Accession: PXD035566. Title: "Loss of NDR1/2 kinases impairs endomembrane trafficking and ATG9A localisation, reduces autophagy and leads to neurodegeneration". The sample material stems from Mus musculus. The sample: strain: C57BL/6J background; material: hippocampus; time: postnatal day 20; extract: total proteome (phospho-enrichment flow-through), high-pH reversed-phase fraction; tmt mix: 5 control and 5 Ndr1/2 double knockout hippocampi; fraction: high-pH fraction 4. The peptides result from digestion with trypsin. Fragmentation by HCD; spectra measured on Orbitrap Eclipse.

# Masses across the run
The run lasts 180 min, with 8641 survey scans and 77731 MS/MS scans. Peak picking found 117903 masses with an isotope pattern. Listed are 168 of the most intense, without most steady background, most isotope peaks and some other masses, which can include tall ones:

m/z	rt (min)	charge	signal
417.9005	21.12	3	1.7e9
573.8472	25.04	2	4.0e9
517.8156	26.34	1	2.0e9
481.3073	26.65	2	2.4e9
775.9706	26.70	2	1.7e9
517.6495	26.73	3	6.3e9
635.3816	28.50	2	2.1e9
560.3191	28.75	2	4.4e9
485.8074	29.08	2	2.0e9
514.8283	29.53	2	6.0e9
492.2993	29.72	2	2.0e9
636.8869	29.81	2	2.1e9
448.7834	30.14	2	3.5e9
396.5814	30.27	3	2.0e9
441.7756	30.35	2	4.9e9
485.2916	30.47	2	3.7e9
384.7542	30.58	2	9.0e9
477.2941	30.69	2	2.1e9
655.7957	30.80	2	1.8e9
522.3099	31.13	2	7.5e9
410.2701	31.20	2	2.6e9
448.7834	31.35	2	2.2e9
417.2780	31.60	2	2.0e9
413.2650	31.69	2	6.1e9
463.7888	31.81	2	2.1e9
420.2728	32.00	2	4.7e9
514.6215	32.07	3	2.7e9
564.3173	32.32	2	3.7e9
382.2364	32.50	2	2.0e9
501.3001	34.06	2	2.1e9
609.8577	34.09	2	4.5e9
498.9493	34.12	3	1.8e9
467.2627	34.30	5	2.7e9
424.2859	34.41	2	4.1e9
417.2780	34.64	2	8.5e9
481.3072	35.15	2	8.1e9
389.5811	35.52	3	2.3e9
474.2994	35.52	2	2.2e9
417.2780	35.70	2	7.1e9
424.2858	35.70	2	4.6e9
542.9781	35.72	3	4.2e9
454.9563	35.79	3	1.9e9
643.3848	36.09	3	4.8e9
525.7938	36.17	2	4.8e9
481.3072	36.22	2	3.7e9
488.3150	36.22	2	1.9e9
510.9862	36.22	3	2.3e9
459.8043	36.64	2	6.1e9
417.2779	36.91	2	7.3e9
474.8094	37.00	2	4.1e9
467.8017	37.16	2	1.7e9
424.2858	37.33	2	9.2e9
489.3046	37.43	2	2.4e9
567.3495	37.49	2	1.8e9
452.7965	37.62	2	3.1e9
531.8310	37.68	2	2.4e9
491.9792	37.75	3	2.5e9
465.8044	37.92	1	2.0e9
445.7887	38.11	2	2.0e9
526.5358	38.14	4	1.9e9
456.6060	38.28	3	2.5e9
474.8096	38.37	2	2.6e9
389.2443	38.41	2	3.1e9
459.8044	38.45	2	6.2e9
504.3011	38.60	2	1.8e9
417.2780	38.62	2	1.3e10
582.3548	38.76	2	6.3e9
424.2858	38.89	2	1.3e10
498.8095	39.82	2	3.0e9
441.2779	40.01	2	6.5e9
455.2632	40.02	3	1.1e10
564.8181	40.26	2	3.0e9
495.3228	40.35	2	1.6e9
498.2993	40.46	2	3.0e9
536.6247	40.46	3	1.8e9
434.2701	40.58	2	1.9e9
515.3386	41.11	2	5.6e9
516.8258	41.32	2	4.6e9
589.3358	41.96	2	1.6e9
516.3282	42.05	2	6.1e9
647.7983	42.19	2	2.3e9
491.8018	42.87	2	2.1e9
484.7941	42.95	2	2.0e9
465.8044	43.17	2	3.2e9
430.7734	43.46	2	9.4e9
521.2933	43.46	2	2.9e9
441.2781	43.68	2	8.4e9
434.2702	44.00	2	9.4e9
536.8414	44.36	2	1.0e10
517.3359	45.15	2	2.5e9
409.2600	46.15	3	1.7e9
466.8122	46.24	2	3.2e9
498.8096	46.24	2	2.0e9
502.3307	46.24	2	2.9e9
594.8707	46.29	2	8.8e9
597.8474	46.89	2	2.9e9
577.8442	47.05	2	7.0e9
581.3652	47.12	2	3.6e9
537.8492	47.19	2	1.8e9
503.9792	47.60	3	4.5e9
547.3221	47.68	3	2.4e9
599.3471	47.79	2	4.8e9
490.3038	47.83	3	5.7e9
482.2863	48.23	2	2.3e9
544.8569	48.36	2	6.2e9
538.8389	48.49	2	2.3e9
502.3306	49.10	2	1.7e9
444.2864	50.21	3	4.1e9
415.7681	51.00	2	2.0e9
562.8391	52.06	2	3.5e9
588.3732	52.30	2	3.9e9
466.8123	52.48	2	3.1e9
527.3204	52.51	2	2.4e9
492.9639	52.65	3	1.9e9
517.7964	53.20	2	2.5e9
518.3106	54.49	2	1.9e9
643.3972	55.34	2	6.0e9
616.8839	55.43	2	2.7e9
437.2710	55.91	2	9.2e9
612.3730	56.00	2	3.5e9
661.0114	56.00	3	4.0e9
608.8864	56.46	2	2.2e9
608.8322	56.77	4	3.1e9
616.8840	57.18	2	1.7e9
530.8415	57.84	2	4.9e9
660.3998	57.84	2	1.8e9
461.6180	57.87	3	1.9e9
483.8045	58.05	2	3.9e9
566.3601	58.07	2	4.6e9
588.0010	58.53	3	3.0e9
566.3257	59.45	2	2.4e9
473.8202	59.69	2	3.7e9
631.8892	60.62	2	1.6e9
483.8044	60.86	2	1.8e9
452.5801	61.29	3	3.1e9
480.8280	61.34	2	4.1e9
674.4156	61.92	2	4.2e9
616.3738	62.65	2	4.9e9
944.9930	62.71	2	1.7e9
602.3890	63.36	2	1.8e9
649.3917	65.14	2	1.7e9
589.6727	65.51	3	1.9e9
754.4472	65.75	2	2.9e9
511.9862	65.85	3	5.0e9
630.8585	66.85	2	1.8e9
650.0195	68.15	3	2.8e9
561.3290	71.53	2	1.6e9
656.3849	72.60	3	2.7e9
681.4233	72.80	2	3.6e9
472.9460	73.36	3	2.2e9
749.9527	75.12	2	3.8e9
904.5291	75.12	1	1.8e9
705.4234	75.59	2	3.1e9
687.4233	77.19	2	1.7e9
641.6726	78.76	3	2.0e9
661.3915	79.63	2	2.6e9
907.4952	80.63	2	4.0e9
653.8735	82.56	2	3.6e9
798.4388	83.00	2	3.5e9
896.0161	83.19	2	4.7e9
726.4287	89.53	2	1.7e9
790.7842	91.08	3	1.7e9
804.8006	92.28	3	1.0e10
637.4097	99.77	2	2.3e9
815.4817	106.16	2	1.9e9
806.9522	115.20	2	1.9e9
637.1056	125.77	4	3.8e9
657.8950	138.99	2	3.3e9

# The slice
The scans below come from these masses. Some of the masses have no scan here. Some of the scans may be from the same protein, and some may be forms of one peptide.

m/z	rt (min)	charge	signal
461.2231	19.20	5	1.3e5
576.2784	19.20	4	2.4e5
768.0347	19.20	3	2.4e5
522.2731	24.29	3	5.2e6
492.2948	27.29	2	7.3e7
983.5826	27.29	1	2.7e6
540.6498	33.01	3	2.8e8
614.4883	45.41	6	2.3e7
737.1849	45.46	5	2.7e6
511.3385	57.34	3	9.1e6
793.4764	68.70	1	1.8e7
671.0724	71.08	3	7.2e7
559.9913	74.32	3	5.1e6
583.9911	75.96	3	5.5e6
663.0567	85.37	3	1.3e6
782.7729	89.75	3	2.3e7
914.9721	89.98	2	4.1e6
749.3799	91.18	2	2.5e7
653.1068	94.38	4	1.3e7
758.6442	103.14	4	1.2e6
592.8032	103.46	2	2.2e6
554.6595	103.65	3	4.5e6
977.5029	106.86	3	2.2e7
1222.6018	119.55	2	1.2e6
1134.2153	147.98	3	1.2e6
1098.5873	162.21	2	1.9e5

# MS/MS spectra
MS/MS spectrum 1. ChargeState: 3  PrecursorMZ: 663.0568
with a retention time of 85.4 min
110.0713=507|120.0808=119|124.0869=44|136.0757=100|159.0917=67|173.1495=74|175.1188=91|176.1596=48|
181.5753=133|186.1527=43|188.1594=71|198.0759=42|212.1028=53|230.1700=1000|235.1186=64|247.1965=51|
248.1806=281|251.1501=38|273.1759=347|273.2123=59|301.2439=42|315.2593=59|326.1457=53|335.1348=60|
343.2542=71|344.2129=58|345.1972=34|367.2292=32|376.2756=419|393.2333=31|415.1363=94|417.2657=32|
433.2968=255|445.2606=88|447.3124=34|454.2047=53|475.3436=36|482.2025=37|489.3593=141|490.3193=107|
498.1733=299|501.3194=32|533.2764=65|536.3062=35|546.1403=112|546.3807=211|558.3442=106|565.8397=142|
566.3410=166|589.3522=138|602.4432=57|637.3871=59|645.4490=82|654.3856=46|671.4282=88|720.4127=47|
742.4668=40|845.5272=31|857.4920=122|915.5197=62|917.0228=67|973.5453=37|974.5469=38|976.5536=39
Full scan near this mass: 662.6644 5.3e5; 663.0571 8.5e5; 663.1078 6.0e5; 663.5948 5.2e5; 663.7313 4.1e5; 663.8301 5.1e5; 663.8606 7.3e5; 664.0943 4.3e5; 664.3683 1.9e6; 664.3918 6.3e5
ID: [TMT6plex]-NTLLADERNELLK[TMT6plex]
Assignment confidence: near certain
Assignments: 376.28 y1, 489.36 y2, 602.44 y3, 845.53 y5, 501.32 y6(2+), 565.84 y7(2+), 344.21 b1, 445.26 b2, 558.34 b3, 671.43 b4, 742.47 b5, 857.49 b6, 417.27 a2, 230.17 whole tag, 566.34 y7(2+) isotope

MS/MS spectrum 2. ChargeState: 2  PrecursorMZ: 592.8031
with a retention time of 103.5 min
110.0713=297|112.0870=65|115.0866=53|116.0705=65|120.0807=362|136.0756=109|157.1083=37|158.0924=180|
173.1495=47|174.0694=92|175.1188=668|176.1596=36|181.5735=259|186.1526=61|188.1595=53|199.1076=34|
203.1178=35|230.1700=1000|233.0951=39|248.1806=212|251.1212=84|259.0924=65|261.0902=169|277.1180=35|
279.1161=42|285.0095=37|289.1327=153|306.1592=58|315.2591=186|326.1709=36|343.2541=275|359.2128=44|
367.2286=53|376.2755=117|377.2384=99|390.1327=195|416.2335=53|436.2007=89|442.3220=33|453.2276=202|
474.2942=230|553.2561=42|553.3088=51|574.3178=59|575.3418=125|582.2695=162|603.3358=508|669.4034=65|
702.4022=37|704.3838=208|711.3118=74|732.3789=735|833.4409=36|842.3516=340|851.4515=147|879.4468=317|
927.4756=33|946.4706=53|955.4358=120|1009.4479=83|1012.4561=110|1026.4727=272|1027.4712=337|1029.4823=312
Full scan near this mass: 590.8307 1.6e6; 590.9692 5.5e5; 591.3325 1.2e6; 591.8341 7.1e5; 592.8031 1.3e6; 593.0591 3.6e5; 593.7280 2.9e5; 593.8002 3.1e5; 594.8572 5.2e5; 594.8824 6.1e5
ID: [TMT6plex]-IMEEFMR
Assignment confidence: near certain
Assignments: 175.12 y1, 306.16 y2, 453.23 y3, 582.27 y4, 711.31 y5, 842.35 y6, 343.25 b1, 474.29 b2, 603.34 b3, 732.38 b4, 879.45 b5, 157.11 y1-H2O, 158.09 y1-NH3, 289.13 y2-NH3, 436.20 y3-NH3, 315.26 a1, 575.34 a3, 704.38 a4, 851.45 a5, 233.10 internal-ME-CO, 251.12 internal-FM-CO, 259.09 internal-EE, 261.09 internal-ME, 277.12 internal-EF, 279.12 internal-FM, 390.13 internal-MEE, 112.09 imm R-NH3, 120.08 imm F, 230.17 whole tag

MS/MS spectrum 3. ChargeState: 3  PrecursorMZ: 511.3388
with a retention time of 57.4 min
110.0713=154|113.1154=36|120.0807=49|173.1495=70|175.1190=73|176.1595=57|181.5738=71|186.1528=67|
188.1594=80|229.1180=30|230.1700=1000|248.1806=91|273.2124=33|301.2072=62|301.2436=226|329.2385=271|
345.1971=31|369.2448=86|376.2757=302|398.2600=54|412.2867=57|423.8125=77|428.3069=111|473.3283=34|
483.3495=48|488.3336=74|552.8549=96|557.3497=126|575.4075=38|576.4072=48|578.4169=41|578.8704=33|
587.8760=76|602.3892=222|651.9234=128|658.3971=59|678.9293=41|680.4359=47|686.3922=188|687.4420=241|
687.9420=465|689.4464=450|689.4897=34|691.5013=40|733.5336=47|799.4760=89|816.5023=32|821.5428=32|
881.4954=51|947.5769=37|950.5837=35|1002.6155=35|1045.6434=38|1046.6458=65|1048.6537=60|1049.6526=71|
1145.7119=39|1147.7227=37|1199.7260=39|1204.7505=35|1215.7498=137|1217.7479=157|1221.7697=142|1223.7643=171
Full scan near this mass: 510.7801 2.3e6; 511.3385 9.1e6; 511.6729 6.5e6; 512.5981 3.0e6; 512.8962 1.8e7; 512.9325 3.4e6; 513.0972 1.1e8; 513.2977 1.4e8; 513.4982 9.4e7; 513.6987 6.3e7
ID: [TMT6plex]-VVEEIK[TMT6plex]K[TMT6plex]
Assignment confidence: very likely
Other contenders: [TMT6plex]-VVEELK[TMT6plex]K[TMT6plex] [long shot]
Leucine and isoleucine cannot be told apart here.
Assignments (first sequence): 376.28 y1, 733.53 y2, 423.81 y3(2+), 488.33 y4(2+), 552.85 y5(2+), 602.39 y6(2+), 329.24 b1, 428.31 b2, 557.35 b3, 686.39 b4, 799.48 b5, 578.87 b6(2+), 301.24 a1, 658.40 a4, 230.17 whole tag

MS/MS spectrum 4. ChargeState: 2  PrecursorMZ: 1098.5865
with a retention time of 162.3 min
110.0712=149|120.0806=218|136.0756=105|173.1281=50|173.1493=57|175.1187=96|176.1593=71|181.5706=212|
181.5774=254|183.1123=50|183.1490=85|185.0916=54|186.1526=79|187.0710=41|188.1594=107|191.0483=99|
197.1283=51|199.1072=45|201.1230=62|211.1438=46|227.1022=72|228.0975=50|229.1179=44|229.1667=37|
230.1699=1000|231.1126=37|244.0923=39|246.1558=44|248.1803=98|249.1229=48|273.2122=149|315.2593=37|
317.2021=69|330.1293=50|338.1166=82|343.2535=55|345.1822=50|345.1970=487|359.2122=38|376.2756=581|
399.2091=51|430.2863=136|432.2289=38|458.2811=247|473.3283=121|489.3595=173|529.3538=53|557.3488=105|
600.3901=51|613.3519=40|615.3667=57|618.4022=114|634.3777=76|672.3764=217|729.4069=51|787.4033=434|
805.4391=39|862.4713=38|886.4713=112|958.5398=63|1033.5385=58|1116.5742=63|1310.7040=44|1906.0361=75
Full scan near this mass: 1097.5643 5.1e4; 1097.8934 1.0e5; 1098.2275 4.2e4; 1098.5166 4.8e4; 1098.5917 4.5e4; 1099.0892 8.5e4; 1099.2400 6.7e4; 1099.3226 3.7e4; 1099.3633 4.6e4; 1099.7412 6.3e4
ID: [TMT6plex]-DLVDDVFTVTEDEIK[TMT6plex]
Assignment confidence: near certain
Assignments: 376.28 y1, 489.36 y2, 618.40 y3, 862.47 y5, 1310.70 y9, 345.20 b1, 458.28 b2, 557.35 b3, 672.38 b4, 787.40 b5, 886.47 b6, 1033.54 b7, 600.39 y3-H2O, 1116.57 b8-H2O, 317.20 a1, 430.29 a2, 529.35 a3, 173.13 internal-TV-CO, 183.11 internal-TV-H2O, 201.12 internal-TV, 231.11 internal-FT-H2O, 249.12 internal-FT, 330.13 internal-VDD, 120.08 imm F, 230.17 whole tag

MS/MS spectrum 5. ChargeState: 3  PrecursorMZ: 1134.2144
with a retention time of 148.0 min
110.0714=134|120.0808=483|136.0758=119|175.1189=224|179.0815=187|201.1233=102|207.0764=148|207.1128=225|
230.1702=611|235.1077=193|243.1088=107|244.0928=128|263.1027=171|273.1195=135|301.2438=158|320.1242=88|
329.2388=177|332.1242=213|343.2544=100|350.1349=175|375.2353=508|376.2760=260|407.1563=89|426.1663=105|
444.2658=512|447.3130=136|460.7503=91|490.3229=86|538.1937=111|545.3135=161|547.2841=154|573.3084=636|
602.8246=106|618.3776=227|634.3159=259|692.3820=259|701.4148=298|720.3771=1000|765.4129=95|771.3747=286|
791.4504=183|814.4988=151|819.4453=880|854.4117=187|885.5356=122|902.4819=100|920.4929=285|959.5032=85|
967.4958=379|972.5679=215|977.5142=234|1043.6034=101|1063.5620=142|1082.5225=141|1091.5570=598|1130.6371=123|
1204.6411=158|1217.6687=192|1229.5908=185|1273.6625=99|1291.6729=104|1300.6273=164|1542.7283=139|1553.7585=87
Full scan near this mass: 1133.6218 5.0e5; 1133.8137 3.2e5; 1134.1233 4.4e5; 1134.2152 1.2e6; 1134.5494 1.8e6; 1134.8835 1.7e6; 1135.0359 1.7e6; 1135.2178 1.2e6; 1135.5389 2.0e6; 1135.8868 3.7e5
ID: [TMT6plex]-VDEFVTGNLSFDQINQAFDLM[Oxidation]HSGDSIR
Assignment confidence: near certain
Assignments: 175.12 y1, 375.24 y3, 547.28 y5, 634.32 y6, 771.37 y7, 329.24 b1, 444.27 b2, 573.31 b3, 720.38 b4, 819.45 b5, 920.49 b6, 977.51 b7, 1091.56 b8, 1204.64 b9, 1291.67 b10, 1553.76 b12, 854.41 y8-CH4SO, 967.50 y9-CH4SO, 1082.52 y10-CH4SO, 1229.59 y11-CH4SO, 1300.63 y12-CH4SO, 1542.73 y14-CH4SO, 902.48 b6-H2O, 959.50 b7-H2O, 1273.66 b10-H2O, 301.24 a1, 545.31 a3, 692.38 a4, 791.45 a5, 1063.56 a8, 201.12 internal-VT, 207.11 internal-SF-CO, 235.11 internal-SF, 243.11 internal-NQ, 244.09 internal-DQ, 263.10 internal-FD, 273.12 internal-TGN, 332.12 internal-SFD-H2O, 350.13 internal-SFD, 110.07 imm H, 120.08 imm F, 230.17 whole tag

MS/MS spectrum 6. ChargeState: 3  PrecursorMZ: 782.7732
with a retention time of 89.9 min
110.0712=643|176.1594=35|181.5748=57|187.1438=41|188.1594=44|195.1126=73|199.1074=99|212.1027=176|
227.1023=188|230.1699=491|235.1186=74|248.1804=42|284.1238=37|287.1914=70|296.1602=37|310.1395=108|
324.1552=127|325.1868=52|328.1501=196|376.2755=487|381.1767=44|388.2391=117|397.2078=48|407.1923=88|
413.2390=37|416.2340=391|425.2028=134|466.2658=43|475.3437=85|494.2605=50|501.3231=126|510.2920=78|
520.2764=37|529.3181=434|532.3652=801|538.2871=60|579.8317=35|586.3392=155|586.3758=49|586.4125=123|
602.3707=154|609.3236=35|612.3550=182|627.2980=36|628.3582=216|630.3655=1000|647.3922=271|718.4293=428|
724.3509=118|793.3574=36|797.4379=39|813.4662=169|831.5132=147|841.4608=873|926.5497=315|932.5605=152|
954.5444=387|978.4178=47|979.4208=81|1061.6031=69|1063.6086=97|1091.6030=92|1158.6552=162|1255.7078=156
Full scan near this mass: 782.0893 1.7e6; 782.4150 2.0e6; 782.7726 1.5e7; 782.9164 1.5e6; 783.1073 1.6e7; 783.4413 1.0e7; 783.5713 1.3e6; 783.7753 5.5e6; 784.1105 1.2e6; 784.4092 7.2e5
ID: [TMT6plex]-GELTPNLHPPETIADGVK[TMT6plex]
Assignment confidence: near certain
Assignments: 376.28 y1, 475.34 y2, 532.37 y3, 647.39 y4, 718.43 y5, 831.51 y6, 932.56 y7, 1061.60 y8, 1158.66 y9, 579.83 y9(2+), 1255.71 y10, 628.36 y10(2+), 287.19 b1, 416.23 b2, 529.32 b3, 630.37 b4, 841.46 b6, 954.54 b7, 1091.60 b8, 612.36 b4-H2O, 388.24 a2, 501.32 a3, 602.37 a4, 813.47 a6, 926.55 a7, 1063.61 a8, 195.11 internal-PP, 199.11 internal-TP, 212.10 internal-PN, 227.10 internal-PE, 235.12 internal-HP, 310.14 internal-PET-H2O, 324.16 internal-PPE, 325.19 internal-PNL, 328.15 internal-PET, 425.20 internal-PPET, 538.29 internal-PPETI, 609.32 internal-PPETIA, 627.30 internal-PETIAD, 110.07 imm H, 230.17 whole tag

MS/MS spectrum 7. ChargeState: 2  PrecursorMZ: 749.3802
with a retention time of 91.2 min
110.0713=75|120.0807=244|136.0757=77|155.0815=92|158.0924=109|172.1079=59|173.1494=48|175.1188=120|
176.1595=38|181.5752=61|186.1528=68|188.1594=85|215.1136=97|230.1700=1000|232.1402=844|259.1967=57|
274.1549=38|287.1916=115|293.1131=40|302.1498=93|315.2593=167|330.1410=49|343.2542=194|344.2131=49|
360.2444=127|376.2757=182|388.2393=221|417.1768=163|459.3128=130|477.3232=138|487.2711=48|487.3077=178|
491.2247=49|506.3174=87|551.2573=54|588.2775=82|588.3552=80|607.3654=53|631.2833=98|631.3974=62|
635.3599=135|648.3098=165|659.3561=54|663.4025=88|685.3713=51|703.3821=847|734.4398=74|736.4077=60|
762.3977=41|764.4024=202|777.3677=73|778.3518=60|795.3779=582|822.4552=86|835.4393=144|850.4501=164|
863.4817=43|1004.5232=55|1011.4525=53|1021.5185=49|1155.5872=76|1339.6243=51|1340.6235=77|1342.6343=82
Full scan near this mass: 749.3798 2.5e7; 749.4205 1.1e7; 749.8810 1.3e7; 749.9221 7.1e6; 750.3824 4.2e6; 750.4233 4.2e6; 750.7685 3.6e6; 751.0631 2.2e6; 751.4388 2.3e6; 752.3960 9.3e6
ID: [TMT6plex]-GTVTDFPGFDGR
Assignment confidence: near certain
Assignments: 175.12 y1, 232.14 y2, 551.26 y5, 648.31 y6, 795.38 y7, 1011.45 y9, 287.19 b1, 388.24 b2, 487.31 b3, 588.36 b4, 703.38 b5, 850.45 b6, 1004.52 b8, 158.09 y1-NH3, 215.11 y2-NH3, 330.14 y3-NH3, 631.28 y6-NH3, 777.37 y7-H2O, 778.35 y7-NH3, 685.37 b5-H2O, 259.20 a1, 360.24 a2, 459.31 a3, 822.46 a6, 155.08 internal-PG, 302.15 internal-FPG, 417.18 internal-DFPG, 120.08 imm F, 230.17 whole tag
Looks chimeric with: [TMT6plex]-IYEEAWTK[TMT6plex] (2+, m/z 749.42): 376.28 y1, 477.32 y2, 506.32 b2, 635.36 b3, 663.40 y3, 734.44 y4, 764.40 b4, 835.44 b5, 863.48 y5, 1021.52 b6, 1155.59 y7

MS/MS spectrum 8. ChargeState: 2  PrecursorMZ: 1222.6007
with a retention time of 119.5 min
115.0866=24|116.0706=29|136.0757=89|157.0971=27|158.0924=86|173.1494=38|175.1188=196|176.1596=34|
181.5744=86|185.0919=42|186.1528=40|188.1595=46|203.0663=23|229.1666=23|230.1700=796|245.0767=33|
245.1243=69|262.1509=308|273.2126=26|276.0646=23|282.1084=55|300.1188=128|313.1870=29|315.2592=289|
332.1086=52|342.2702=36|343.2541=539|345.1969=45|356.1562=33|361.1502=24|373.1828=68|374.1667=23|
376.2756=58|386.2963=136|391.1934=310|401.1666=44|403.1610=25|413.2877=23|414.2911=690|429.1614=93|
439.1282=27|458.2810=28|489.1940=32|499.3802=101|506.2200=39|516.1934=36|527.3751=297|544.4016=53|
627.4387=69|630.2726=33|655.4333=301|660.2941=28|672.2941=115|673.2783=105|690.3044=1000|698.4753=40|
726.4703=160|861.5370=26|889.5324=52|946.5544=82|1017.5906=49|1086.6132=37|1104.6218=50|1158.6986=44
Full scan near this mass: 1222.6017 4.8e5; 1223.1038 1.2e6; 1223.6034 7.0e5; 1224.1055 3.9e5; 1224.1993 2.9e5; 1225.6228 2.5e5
ID: [TMT6plex]-LAIQAYGASIVYC[Carbamidomethyl]DPSDESR
Assignment confidence: near certain
Assignments: 175.12 y1, 262.15 y2, 391.19 y3, 506.22 y4, 690.30 y6, 343.25 b1, 414.29 b2, 527.38 b3, 655.43 b4, 726.47 b5, 889.53 b6, 946.55 b7, 1017.59 b8, 1104.62 b9, 158.09 y1-NH3, 245.12 y2-NH3, 373.18 y3-H2O, 374.17 y3-NH3, 489.19 y4-NH3, 672.29 y6-H2O, 673.28 y6-NH3, 1086.61 b9-H2O, 315.26 a1, 386.30 a2, 499.38 a3, 627.44 a4, 698.48 a5, 861.54 a6, 157.10 internal-PS-CO, 185.09 internal-PS, 203.07 internal-SD, 245.08 internal-DE, 276.06 internal-C[Carbamidomethyl]D, 282.11 internal-DPS-H2O, 300.12 internal-DPS, 313.19 internal-AIQ, 332.11 internal-SDE, 429.16 internal-PSDE, 439.13 internal-YC[Carbamidomethyl]D, 516.19 internal-PSDES, 136.08 imm Y, 230.17 whole tag

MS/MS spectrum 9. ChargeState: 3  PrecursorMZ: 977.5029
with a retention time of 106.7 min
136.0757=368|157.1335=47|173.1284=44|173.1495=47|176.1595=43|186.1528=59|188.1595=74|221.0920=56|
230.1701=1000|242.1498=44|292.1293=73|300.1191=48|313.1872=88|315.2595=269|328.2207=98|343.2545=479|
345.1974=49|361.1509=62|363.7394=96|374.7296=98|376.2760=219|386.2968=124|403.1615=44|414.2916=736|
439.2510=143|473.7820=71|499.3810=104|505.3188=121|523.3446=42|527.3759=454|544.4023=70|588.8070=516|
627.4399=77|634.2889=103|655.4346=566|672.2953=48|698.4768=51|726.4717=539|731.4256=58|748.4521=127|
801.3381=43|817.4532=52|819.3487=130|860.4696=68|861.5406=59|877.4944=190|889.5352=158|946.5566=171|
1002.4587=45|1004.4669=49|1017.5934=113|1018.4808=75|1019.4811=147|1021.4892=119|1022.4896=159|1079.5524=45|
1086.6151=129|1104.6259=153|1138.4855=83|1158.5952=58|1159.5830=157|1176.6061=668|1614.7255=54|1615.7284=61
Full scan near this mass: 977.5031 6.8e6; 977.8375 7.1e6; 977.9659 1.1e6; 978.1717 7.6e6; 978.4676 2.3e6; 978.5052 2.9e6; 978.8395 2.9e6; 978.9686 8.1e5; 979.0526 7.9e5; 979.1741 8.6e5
Compared with scan 8, the neutral mass is about 486.30 Da heavier. Shared peaks include that scan's b2, b3, b4, b5, b6, b7, b8 and b9. Shifted by that mass: scan 8's y2 to 748.45 (y4 here), y3 to 877.49 (y5 here), y6 to 1176.61 (y8 here).
ID: [TMT6plex]-LAIQAYGASIVYC[Carbamidomethyl]DPSDESREK[TMT6plex]
Assignment confidence: near certain
Assignments: 376.28 y1, 505.32 y2, 748.45 y4, 374.73 y4(2+), 877.49 y5, 439.25 y5(2+), 1079.55 y7, 1176.61 y8, 588.81 y8(2+), 1614.73 y11, 1021.49 y16(2+), 343.25 b1, 414.29 b2, 527.38 b3, 655.43 b4, 726.47 b5, 889.54 b6, 946.56 b7, 1017.59 b8, 1104.63 b9, 731.43 y4-NH3, 860.47 y5-NH3, 1158.60 y8-H2O, 1159.58 y8-NH3, 1086.62 b9-H2O, 315.26 a1, 386.30 a2, 499.38 a3, 627.44 a4, 698.48 a5, 861.54 a6, 221.09 internal-YG, 242.15 internal-IQ, 292.13 internal-AYG, 300.12 internal-DPS, 313.19 internal-AIQ, 672.30 internal-PSDESR, 136.08 imm Y, 230.17 whole tag, 1615.73 y11 isotope

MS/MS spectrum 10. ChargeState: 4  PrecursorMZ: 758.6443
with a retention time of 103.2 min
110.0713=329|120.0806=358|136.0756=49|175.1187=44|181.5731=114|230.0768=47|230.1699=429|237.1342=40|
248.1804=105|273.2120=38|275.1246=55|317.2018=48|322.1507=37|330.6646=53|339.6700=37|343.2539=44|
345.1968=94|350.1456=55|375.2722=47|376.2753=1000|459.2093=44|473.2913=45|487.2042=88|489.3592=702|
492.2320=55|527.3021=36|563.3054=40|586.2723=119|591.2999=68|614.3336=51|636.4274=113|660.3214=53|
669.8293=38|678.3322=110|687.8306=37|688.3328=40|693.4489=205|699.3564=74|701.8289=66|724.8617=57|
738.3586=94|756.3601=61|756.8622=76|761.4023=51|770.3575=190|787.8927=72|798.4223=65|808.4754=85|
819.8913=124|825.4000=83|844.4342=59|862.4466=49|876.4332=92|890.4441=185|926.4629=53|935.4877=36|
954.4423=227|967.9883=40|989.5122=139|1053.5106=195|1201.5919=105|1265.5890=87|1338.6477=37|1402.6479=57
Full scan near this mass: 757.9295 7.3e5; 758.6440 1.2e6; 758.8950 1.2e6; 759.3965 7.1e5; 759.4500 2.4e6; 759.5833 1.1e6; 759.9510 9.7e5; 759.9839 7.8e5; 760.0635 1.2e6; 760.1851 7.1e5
ID: [TMT6plex]-DM[Oxidation]VSFEVPDHHVLVTASNDGFIK[TMT6plex]
Assignment confidence: near certain
Assignments: 376.28 y1, 489.36 y2, 636.43 y3, 693.45 y4, 808.48 y5, 345.20 b1, 492.23 b2, 591.30 b3, 678.33 b4, 825.40 b5, 954.44 b6, 1053.51 b7, 1265.59 b9, 1402.65 b10, 701.83 b10(2+), 770.36 b11(2+), 819.89 b12(2+), 876.43 b13(2+), 527.30 b3-CH4SO, 614.33 b4-CH4SO, 660.32 b4-H2O, 761.40 b5-CH4SO, 890.44 b6-CH4SO, 989.51 b7-CH4SO, 1201.59 b9-CH4SO, 1338.65 b10-CH4SO, 317.20 a1, 563.31 a3, 230.08 internal-ND, 237.13 internal-HV, 275.12 internal-HH, 350.15 internal-PDH, 487.20 internal-PDHH, 586.27 internal-PDHHV, 699.36 internal-PDHHVL, 110.07 imm H, 120.08 imm F, 230.17 whole tag

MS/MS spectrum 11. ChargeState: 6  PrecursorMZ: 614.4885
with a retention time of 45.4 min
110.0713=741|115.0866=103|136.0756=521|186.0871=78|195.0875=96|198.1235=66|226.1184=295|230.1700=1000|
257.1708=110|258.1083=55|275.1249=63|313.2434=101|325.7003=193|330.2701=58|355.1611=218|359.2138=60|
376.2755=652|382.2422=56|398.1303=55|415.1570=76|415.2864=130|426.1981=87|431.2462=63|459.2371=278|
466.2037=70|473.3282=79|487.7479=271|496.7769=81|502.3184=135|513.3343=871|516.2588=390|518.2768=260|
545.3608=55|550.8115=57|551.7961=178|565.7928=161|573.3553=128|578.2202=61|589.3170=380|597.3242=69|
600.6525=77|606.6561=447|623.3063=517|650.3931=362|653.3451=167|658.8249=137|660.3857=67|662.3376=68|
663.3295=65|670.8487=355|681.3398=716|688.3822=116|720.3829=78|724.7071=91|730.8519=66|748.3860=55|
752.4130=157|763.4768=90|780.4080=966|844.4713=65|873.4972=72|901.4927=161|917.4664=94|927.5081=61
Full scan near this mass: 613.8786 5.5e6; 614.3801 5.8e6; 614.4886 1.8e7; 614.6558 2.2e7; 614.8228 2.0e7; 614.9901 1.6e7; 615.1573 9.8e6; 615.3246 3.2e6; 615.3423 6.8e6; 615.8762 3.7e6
ID: [TMT6plex]-NSSYVHGGVDASGK[TMT6plex]PQEAVYGQNDIHHK[TMT6plex]
Assignment confidence: near certain
Assignments: 376.28 y1, 513.33 y2, 257.17 y2(2+), 650.39 y3, 325.70 y3(2+), 763.48 y4, 382.24 y4(2+), 496.78 y6(2+), 589.32 y8(2+), 670.85 y9(2+), 720.38 y10(2+), 431.25 b2, 518.28 b3, 681.34 b4, 780.41 b5, 917.47 b6, 459.24 b6(2+), 487.75 b7(2+), 516.26 b8(2+), 565.79 b9(2+), 623.31 b10(2+), 658.82 b11(2+), 730.85 b13(2+), 606.66 b14(3+), 724.71 b17(3+), 748.39 b18(3+), 551.80 y7-H2O(2+), 662.34 y9-NH3(2+), 663.33 b4-H2O, 653.35 a4, 752.41 a5, 186.09 internal-GQ, 195.09 internal-HG, 198.12 internal-PQ-CO, 226.12 internal-PQ, 258.11 internal-QE, 275.12 internal-HH, 355.16 internal-PQE, 415.16 internal-GQND, 415.29 internal-GK[TMT6plex], 426.20 internal-PQEA, 502.32 internal-SGK[TMT6plex], 573.36 internal-ASGK[TMT6plex], 110.07 imm H, 136.08 imm Y, 230.17 whole tag

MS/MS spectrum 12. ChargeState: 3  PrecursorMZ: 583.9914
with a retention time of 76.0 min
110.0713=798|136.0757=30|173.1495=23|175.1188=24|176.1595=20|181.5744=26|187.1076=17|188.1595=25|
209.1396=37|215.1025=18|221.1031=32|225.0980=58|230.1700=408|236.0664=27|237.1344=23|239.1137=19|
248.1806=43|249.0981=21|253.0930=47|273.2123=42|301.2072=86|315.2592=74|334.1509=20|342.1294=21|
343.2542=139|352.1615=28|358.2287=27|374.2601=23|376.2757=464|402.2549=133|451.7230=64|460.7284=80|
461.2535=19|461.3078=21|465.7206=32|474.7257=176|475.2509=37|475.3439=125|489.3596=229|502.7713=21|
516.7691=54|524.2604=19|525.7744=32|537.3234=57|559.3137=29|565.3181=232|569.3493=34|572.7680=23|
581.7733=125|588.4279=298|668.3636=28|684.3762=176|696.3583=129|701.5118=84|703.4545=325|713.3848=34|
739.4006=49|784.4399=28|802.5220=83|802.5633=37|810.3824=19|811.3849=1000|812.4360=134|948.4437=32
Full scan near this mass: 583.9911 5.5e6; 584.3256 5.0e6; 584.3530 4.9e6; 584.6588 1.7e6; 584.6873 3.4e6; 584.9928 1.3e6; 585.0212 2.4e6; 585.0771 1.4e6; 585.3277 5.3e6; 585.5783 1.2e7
ID: [TMT6plex]-ATYMDHVDVIK[TMT6plex]
Assignment confidence: near certain
Assignments: 376.28 y1, 489.36 y2, 588.43 y3, 703.45 y4, 802.52 y5, 301.21 b1, 402.25 b2, 565.32 b3, 696.36 b4, 811.38 b5, 948.44 b6, 474.73 b6(2+), 524.26 b7(2+), 581.77 b8(2+), 465.72 b6-H2O(2+), 572.77 b8-H2O(2+), 273.21 a1, 374.26 a2, 537.32 a3, 668.36 a4, 187.11 internal-VD-CO, 209.14 internal-HV-CO, 215.10 internal-VD, 225.10 internal-DH-CO, 237.13 internal-HV, 253.09 internal-DH, 352.16 internal-DHV, 110.07 imm H, 136.08 imm Y, 230.17 whole tag

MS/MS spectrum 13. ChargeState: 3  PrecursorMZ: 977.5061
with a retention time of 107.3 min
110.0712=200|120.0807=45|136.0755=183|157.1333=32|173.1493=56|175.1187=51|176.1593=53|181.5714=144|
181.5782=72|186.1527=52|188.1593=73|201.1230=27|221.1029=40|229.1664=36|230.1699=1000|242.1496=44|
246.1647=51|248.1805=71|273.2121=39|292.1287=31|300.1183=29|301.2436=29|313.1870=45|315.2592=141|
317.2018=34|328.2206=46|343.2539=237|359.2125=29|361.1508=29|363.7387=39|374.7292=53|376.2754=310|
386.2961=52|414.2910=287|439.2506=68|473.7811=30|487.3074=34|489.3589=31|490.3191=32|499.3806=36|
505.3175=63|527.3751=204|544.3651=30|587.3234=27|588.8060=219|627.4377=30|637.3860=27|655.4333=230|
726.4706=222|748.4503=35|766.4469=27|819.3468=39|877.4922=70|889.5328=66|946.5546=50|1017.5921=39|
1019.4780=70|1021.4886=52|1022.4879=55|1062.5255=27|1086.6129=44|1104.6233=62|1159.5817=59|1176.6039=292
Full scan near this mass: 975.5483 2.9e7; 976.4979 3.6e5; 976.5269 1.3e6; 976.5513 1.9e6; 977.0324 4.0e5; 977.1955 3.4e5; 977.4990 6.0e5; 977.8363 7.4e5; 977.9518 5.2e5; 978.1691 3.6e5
The same precursor as scan 9. The peaks in common include that scan's y2, y4, y4(2+), y5, y5(2+), y8, y8(2+) and y16(2+).
ID: [TMT6plex]-LAIQAYGASIVYC[Carbamidomethyl]DPSDESREK[TMT6plex]
Assignment confidence: near certain
Assignments: 376.28 y1, 505.32 y2, 748.45 y4, 374.73 y4(2+), 877.49 y5, 439.25 y5(2+), 1176.60 y8, 588.81 y8(2+), 1021.49 y16(2+), 343.25 b1, 414.29 b2, 527.38 b3, 655.43 b4, 726.47 b5, 889.53 b6, 946.55 b7, 1017.59 b8, 1104.62 b9, 487.31 y2-H2O, 1062.53 y7-NH3, 1159.58 y8-NH3, 1086.61 b9-H2O, 315.26 a1, 386.30 a2, 499.38 a3, 627.44 a4, 201.12 internal-SI, 242.15 internal-IQ, 292.13 internal-AYG, 300.12 internal-DPS, 313.19 internal-AIQ, 136.08 imm Y, 230.17 whole tag

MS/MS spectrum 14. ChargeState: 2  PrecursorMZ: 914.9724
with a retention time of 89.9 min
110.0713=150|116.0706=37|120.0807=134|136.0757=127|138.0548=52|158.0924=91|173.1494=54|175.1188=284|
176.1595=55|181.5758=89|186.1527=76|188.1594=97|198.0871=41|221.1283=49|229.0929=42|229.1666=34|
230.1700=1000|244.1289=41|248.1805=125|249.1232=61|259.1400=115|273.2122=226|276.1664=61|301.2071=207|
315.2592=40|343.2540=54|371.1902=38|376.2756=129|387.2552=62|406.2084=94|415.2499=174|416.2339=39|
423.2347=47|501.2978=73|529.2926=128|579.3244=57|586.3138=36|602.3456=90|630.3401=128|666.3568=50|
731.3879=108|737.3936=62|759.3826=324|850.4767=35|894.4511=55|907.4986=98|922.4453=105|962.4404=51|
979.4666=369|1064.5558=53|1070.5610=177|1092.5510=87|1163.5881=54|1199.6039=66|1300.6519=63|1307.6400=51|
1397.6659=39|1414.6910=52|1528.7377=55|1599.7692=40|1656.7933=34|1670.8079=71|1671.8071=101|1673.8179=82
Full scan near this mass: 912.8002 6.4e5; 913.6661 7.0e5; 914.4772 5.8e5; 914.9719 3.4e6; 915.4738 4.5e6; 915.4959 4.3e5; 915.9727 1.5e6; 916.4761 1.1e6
ID: [TMT6plex]-ANNTEYGLASGVFTR
Assignment confidence: near certain
Assignments: 175.12 y1, 276.17 y2, 423.23 y3, 579.32 y5, 666.36 y6, 737.39 y7, 850.48 y8, 907.50 y9, 1070.56 y10, 1199.60 y11, 1300.65 y12, 1414.69 y13, 1528.74 y14, 301.21 b1, 415.25 b2, 529.29 b3, 630.34 b4, 759.38 b5, 922.45 b6, 979.47 b7, 1092.55 b8, 1163.59 b9, 1307.64 b11, 158.09 y1-NH3, 259.14 y2-NH3, 406.21 y3-NH3, 1397.67 y13-NH3, 962.44 b7-NH3, 273.21 a1, 387.26 a2, 501.30 a3, 602.35 a4, 731.39 a5, 894.45 a6, 1064.56 a8, 221.13 internal-FT-CO, 229.09 internal-NN, 244.13 internal-SGV, 249.12 internal-FT, 120.08 imm F, 136.08 imm Y, 230.17 whole tag

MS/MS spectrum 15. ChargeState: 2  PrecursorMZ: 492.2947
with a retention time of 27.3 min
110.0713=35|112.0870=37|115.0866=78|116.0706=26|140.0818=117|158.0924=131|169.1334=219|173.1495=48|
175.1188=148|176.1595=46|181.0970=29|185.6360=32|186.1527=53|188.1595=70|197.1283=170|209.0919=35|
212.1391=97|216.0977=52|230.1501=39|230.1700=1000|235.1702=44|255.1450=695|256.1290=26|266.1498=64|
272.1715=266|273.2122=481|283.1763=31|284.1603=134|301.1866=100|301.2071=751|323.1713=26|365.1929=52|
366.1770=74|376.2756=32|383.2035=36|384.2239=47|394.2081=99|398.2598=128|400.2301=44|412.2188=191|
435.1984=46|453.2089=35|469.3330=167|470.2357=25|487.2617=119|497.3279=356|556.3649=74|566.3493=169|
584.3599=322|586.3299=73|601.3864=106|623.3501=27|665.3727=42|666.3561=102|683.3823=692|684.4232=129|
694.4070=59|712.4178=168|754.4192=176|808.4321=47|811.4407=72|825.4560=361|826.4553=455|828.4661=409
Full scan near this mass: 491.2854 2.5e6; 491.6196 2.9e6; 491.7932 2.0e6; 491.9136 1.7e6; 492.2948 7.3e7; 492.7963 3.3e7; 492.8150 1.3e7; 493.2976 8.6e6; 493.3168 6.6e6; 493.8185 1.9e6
ID: [TMT6plex]-APVSQPR
Assignment confidence: near certain
Assignments: 175.12 y1, 272.17 y2, 400.23 y3, 487.26 y4, 586.33 y5, 683.38 y6, 301.21 b1, 398.26 b2, 497.33 b3, 584.36 b4, 712.42 b5, 158.09 y1-NH3, 255.15 y2-NH3, 383.20 y3-NH3, 470.24 y4-NH3, 665.37 y6-H2O, 666.36 y6-NH3, 566.35 b4-H2O, 694.41 b5-H2O, 273.21 a1, 469.33 a3, 556.36 a4, 684.42 a5, 169.13 internal-PV-CO, 197.13 internal-PV, 216.10 internal-SQ, 266.15 internal-PVS-H2O, 284.16 internal-PVS, 412.22 internal-PVSQ, 112.09 imm R-NH3, 230.17 whole tag

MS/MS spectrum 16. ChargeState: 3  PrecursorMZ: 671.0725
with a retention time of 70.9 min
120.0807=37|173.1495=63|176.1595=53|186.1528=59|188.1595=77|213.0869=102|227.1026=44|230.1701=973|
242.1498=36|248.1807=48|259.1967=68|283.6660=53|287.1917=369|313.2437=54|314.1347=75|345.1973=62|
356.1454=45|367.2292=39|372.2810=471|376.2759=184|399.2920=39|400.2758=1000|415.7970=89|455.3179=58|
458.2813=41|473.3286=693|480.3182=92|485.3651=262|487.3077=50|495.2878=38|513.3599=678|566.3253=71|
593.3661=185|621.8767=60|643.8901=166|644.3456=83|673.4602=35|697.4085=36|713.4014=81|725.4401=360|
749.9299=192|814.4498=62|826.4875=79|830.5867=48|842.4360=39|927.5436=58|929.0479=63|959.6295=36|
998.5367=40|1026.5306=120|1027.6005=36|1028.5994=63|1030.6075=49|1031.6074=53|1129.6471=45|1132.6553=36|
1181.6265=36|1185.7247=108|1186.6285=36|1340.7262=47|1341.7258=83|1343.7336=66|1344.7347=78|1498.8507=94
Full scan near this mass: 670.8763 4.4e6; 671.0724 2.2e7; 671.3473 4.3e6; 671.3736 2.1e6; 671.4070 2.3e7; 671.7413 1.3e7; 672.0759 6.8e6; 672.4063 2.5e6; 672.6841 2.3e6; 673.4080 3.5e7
ID: [TMT6plex]-GLIPDTPEEK[TMT6plex]PK[TMT6plex]
Assignment confidence: near certain
Assignments: 376.28 y1, 473.33 y2, 830.59 y3, 415.80 y3(2+), 959.63 y4, 480.32 y4(2+), 1185.72 y6, 593.37 y6(2+), 643.89 y7(2+), 1498.85 y9, 749.93 y9(2+), 287.19 b1, 400.28 b2, 513.36 b3, 725.44 b5, 826.49 b6, 1181.63 b9, 455.32 y2-H2O, 259.20 a1, 372.28 a2, 485.37 a3, 213.09 internal-PD, 227.10 internal-PE, 314.13 internal-PDT, 356.15 internal-PEE, 487.31 internal-EK[TMT6plex], 713.40 internal-PEEK[TMT6plex], 230.17 whole tag

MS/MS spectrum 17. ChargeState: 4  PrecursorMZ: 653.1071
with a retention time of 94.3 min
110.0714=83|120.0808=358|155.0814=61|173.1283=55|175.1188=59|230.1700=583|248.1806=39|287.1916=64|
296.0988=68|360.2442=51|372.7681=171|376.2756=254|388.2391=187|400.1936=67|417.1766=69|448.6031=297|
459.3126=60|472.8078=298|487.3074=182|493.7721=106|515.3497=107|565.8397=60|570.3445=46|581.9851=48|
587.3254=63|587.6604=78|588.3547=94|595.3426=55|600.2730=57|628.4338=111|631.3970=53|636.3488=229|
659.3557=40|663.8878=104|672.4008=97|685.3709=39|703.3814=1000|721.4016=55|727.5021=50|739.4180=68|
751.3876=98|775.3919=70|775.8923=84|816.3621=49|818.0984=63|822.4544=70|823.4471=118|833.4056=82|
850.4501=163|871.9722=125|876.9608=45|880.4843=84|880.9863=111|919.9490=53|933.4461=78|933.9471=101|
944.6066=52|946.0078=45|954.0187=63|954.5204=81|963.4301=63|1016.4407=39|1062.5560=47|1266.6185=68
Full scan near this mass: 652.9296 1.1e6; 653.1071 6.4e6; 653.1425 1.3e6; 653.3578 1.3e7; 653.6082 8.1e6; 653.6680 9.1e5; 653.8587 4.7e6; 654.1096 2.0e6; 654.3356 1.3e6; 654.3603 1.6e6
Against scan 7, the neutral mass is about 1111.65 Da heavier. The peaks in common include that scan's b1, b2, b3, b4, b5 and b6.
ID: [TMT6plex]-GTVTDFPGFDGRADAEVLRK[TMT6plex]
Assignment confidence: near certain
Assignments: 376.28 y1, 372.77 y4(2+), 944.61 y6, 472.81 y6(2+), 565.84 y8(2+), 672.40 y10(2+), 448.60 y10(3+), 880.48 y14(2+), 587.33 y14(3+), 954.02 y15(2+), 636.35 y15(3+), 287.19 b1, 388.24 b2, 487.31 b3, 588.35 b4, 703.38 b5, 850.45 b6, 1266.62 b10, 775.89 b13(2+), 833.41 b14(2+), 933.45 b16(2+), 515.35 y2-NH3, 628.43 y3-NH3, 727.50 y4-NH3, 663.89 y10-NH3(2+), 721.40 y11-NH3(2+), 823.45 y13-NH3(2+), 871.97 y14-NH3(2+), 570.34 b4-H2O, 685.37 b5-H2O, 360.24 a2, 459.31 a3, 822.45 a6, 155.08 internal-PG, 400.19 internal-DGRA, 417.18 internal-DFPG, 120.08 imm F, 230.17 whole tag, 587.66 y14(3+) isotope, 880.99 y14(2+) isotope, 933.95 b16(2+) isotope, 954.52 y15(2+) isotope

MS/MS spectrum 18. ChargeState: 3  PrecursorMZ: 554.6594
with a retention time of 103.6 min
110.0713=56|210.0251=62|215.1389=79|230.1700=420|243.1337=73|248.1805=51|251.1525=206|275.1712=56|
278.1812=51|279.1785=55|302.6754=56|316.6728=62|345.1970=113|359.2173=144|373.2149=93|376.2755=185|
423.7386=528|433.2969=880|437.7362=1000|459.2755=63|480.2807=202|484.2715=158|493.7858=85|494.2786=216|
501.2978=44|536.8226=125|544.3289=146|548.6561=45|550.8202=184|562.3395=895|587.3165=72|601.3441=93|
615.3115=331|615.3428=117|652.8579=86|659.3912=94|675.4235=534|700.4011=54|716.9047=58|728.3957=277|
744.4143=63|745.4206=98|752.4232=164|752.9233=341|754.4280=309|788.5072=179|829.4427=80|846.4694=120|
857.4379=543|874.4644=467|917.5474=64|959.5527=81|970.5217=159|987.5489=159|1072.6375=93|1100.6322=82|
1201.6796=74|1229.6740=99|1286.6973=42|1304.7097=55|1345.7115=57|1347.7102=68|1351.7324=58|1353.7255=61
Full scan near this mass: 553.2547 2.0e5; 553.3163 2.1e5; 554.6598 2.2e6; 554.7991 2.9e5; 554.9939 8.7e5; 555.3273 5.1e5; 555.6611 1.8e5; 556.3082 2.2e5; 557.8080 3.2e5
ID: [TMT6plex]-DRMLEILEGK[TMT6plex]
Assignment confidence: near certain
Assignments: 376.28 y1, 433.30 y2, 562.34 y3, 675.42 y4, 788.51 y5, 917.55 y6, 459.28 y6(2+), 659.39 y9(2+), 345.20 b1, 501.30 b2, 251.15 b2(2+), 316.67 b3(2+), 745.42 b4, 373.21 b4(2+), 874.46 b5, 437.74 b5(2+), 987.55 b6, 494.28 b6(2+), 1100.63 b7, 550.82 b7(2+), 1229.67 b8, 615.34 b8(2+), 1286.70 b9, 544.33 y3-H2O, 484.27 b2-NH3, 615.31 b3-NH3, 728.40 b4-NH3, 857.44 b5-NH3, 970.52 b6-NH3, 846.47 a5, 959.55 a6, 1072.64 a7, 1201.68 a8, 548.66 p-H2O(3+), 215.14 internal-LE-CO, 243.13 internal-LE, 230.17 whole tag

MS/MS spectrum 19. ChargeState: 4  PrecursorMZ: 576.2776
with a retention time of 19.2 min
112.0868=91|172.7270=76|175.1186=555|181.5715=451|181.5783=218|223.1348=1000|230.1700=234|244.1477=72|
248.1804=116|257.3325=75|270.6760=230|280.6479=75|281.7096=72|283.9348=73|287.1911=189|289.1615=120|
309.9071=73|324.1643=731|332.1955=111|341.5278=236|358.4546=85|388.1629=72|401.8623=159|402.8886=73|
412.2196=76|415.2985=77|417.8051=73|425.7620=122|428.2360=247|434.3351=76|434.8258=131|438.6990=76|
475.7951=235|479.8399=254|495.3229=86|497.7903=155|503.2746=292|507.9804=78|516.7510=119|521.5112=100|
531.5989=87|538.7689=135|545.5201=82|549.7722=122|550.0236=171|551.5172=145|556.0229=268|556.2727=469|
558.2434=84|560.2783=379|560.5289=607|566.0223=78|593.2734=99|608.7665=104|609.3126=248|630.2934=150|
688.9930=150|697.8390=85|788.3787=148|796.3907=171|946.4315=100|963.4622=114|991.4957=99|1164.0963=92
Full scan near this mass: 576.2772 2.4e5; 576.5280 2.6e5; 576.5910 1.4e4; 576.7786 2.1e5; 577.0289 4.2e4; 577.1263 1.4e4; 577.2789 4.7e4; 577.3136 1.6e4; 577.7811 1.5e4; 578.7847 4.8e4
ID: [TMT6plex]-GPRPGRGDM[Oxidation]EQNDSDNRR
Assignment confidence: near certain
Assignments: 175.12 y1, 223.13 y3(2+), 280.65 y4(2+), 324.16 y5(2+), 438.70 y7(2+), 287.19 b1, 270.68 b3(2+), 425.76 b6(2+), 341.53 b8(3+), 428.24 y3-NH3, 630.29 y5-NH3, 558.24 y9-H2O(2+), 503.27 b8-NH3(2+), 560.28 p-CH4SO(4+), 112.09 imm R-NH3, 230.17 whole tag, 560.53 p-CH4SO(4+) isotope

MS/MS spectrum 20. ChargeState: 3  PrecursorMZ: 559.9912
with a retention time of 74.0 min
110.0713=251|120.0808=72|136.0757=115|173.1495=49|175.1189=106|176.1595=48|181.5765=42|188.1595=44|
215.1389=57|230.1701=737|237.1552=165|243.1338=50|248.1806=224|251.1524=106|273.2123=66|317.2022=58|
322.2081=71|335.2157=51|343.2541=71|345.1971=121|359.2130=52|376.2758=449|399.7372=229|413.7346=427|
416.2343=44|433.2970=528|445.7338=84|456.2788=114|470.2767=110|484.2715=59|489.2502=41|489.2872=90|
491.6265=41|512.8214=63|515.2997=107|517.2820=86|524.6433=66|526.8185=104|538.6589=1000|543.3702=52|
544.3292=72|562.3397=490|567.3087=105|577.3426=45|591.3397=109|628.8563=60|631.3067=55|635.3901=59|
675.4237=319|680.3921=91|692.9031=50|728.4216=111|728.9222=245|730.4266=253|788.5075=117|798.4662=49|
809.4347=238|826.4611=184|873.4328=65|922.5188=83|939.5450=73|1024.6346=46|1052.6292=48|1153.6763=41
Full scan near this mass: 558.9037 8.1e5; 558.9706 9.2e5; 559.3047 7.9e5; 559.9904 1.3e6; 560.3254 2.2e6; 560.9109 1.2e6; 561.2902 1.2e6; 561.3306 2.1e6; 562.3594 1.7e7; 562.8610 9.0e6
Against scan 18, this peptide measures about 16.00 Da heavier. The peaks in common include scan 18's b1, b2(2+), y1, y2, y3, y4 and y5. Moved by the same mass, divided by the ion's charge: scan 18's b5(2+) to 445.73.
ID: [TMT6plex]-DRM[Oxidation]LEILEGK[TMT6plex]
Assignment confidence: near certain
Assignments: 376.28 y1, 433.30 y2, 562.34 y3, 675.42 y4, 788.51 y5, 345.20 b1, 251.15 b2(2+), 445.73 b5(2+), 544.33 y3-H2O, 484.27 b2-NH3, 631.31 b3-NH3, 826.46 b5-CH4SO, 873.43 b5-NH3, 939.55 b6-CH4SO, 1052.63 b7-CH4SO, 317.20 a1, 538.66 p-CH4SO(3+), 230.17 whole tag

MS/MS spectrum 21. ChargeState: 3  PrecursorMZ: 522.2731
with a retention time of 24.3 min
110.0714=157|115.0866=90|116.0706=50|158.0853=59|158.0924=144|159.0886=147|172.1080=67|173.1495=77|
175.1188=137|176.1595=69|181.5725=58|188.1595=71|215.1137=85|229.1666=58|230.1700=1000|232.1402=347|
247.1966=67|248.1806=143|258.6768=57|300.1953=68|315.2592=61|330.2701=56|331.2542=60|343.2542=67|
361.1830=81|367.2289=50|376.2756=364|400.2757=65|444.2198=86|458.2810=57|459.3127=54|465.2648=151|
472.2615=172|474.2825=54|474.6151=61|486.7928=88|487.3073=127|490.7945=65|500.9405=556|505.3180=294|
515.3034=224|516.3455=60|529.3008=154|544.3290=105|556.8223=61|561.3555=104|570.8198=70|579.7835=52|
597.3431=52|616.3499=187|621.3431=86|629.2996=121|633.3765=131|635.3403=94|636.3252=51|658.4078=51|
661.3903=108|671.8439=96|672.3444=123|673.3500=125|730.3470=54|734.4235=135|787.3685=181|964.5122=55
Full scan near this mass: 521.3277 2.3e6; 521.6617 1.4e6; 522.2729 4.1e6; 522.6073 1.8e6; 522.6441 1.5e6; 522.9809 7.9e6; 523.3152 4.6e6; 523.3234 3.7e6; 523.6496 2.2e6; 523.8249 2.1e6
ID: [TMT6plex]-LGSGR[Methyl]GTGQM[Oxidation]EGR
Assignment confidence: very likely
Assignments: 175.12 y1, 232.14 y2, 361.18 y3, 343.25 b1, 400.28 b2, 487.31 b3, 544.33 b4, 529.30 b9(2+), 158.09 y1-NH3, 215.11 y2-NH3, 444.22 y4-CH4SO, 629.30 y6-CH4SO, 730.35 y7-CH4SO, 787.37 y8-CH4SO, 315.26 a1, 459.31 a3, 500.94 p-CH4SO(3+), 230.17 whole tag

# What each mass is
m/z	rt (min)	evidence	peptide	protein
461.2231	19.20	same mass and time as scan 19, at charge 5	[TMT6plex]-GPRPGRGDM[Oxidation]EQNDSDNRR	G3bp2
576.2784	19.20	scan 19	[TMT6plex]-GPRPGRGDM[Oxidation]EQNDSDNRR	G3bp2
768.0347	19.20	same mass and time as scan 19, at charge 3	[TMT6plex]-GPRPGRGDM[Oxidation]EQNDSDNRR	G3bp2
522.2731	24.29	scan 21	[TMT6plex]-LGSGR[Methyl]GTGQM[Oxidation]EGR	G3bp2
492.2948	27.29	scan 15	[TMT6plex]-APVSQPR	G3bp2
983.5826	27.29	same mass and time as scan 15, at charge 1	[TMT6plex]-APVSQPR	G3bp2
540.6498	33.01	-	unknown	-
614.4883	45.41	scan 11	[TMT6plex]-NSSYVHGGVDASGK[TMT6plex]PQEAVYGQNDIHHK[TMT6plex]	G3bp2
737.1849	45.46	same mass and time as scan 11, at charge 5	[TMT6plex]-NSSYVHGGVDASGK[TMT6plex]PQEAVYGQNDIHHK[TMT6plex]	G3bp2
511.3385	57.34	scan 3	[TMT6plex]-VVEEIK[TMT6plex]K[TMT6plex]	Aldh1l2 (or a close relative)
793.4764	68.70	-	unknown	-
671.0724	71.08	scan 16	[TMT6plex]-GLIPDTPEEK[TMT6plex]PK[TMT6plex]	Srr
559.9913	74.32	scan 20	[TMT6plex]-DRM[Oxidation]LEILEGK[TMT6plex]	Eif4g2
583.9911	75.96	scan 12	[TMT6plex]-ATYMDHVDVIK[TMT6plex]	Zwint
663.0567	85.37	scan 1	[TMT6plex]-NTLLADERNELLK[TMT6plex]	Jakmip1
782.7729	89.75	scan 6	[TMT6plex]-GELTPNLHPPETIADGVK[TMT6plex]	Srr
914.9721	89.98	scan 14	[TMT6plex]-ANNTEYGLASGVFTR	Aldh1l2
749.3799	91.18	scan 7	[TMT6plex]-GTVTDFPGFDGR	Anxa5
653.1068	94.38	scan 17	[TMT6plex]-GTVTDFPGFDGRADAEVLRK[TMT6plex]	Anxa5
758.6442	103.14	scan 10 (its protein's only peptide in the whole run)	[TMT6plex]-DM[Oxidation]VSFEVPDHHVLVTASNDGFIK[TMT6plex]	Pak1ip1 (rests on one peptide)
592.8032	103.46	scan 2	[TMT6plex]-IMEEFMR	Zwint
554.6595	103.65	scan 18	[TMT6plex]-DRMLEILEGK[TMT6plex]	Eif4g2
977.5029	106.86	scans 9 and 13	[TMT6plex]-LAIQAYGASIVYC[Carbamidomethyl]DPSDESREK[TMT6plex]	Srr
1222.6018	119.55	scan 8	[TMT6plex]-LAIQAYGASIVYC[Carbamidomethyl]DPSDESR	Srr
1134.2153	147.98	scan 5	[TMT6plex]-VDEFVTGNLSFDQINQAFDLM[Oxidation]HSGDSIR	Adh5
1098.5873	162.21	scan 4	[TMT6plex]-DLVDDVFTVTEDEIK[TMT6plex]	Srr

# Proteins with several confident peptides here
- Scans 2 and 12: 2 peptides of Outer kinetochore KNL1 complex subunit ZWINT (Zwint, Q9CQU5). These scans cover residues 44-50 and 107-117 of its 252 residues.
- Scans 3 and 14: 2 peptides of Mitochondrial 10-formyltetrahydrofolate dehydrogenase (Aldh1l2, Q8K009). These scans cover residues 748-754 and 848-862 of its 923 residues. 1 of the peptides could also come from a close relative.
- Scans 4, 6, 8, 9, 13 and 16: 5 peptides of Serine racemase (Srr, Q9QZX7). These scans cover residues 66-77, 116-137, 224-241 and 254-268 of its 339 residues.
- Scans 7 and 17: 2 peptides of Annexin A5 (Anxa5, P48036). These scans cover residues 5-24 of its 319 residues.
- Scans 11, 15, 19 and 21: 4 peptides of Ras GTPase-activating protein-binding protein 2 (G3bp2, P97379). These scans cover residues 37-64, 271-277, 306-323 and 464-476 of its 482 residues.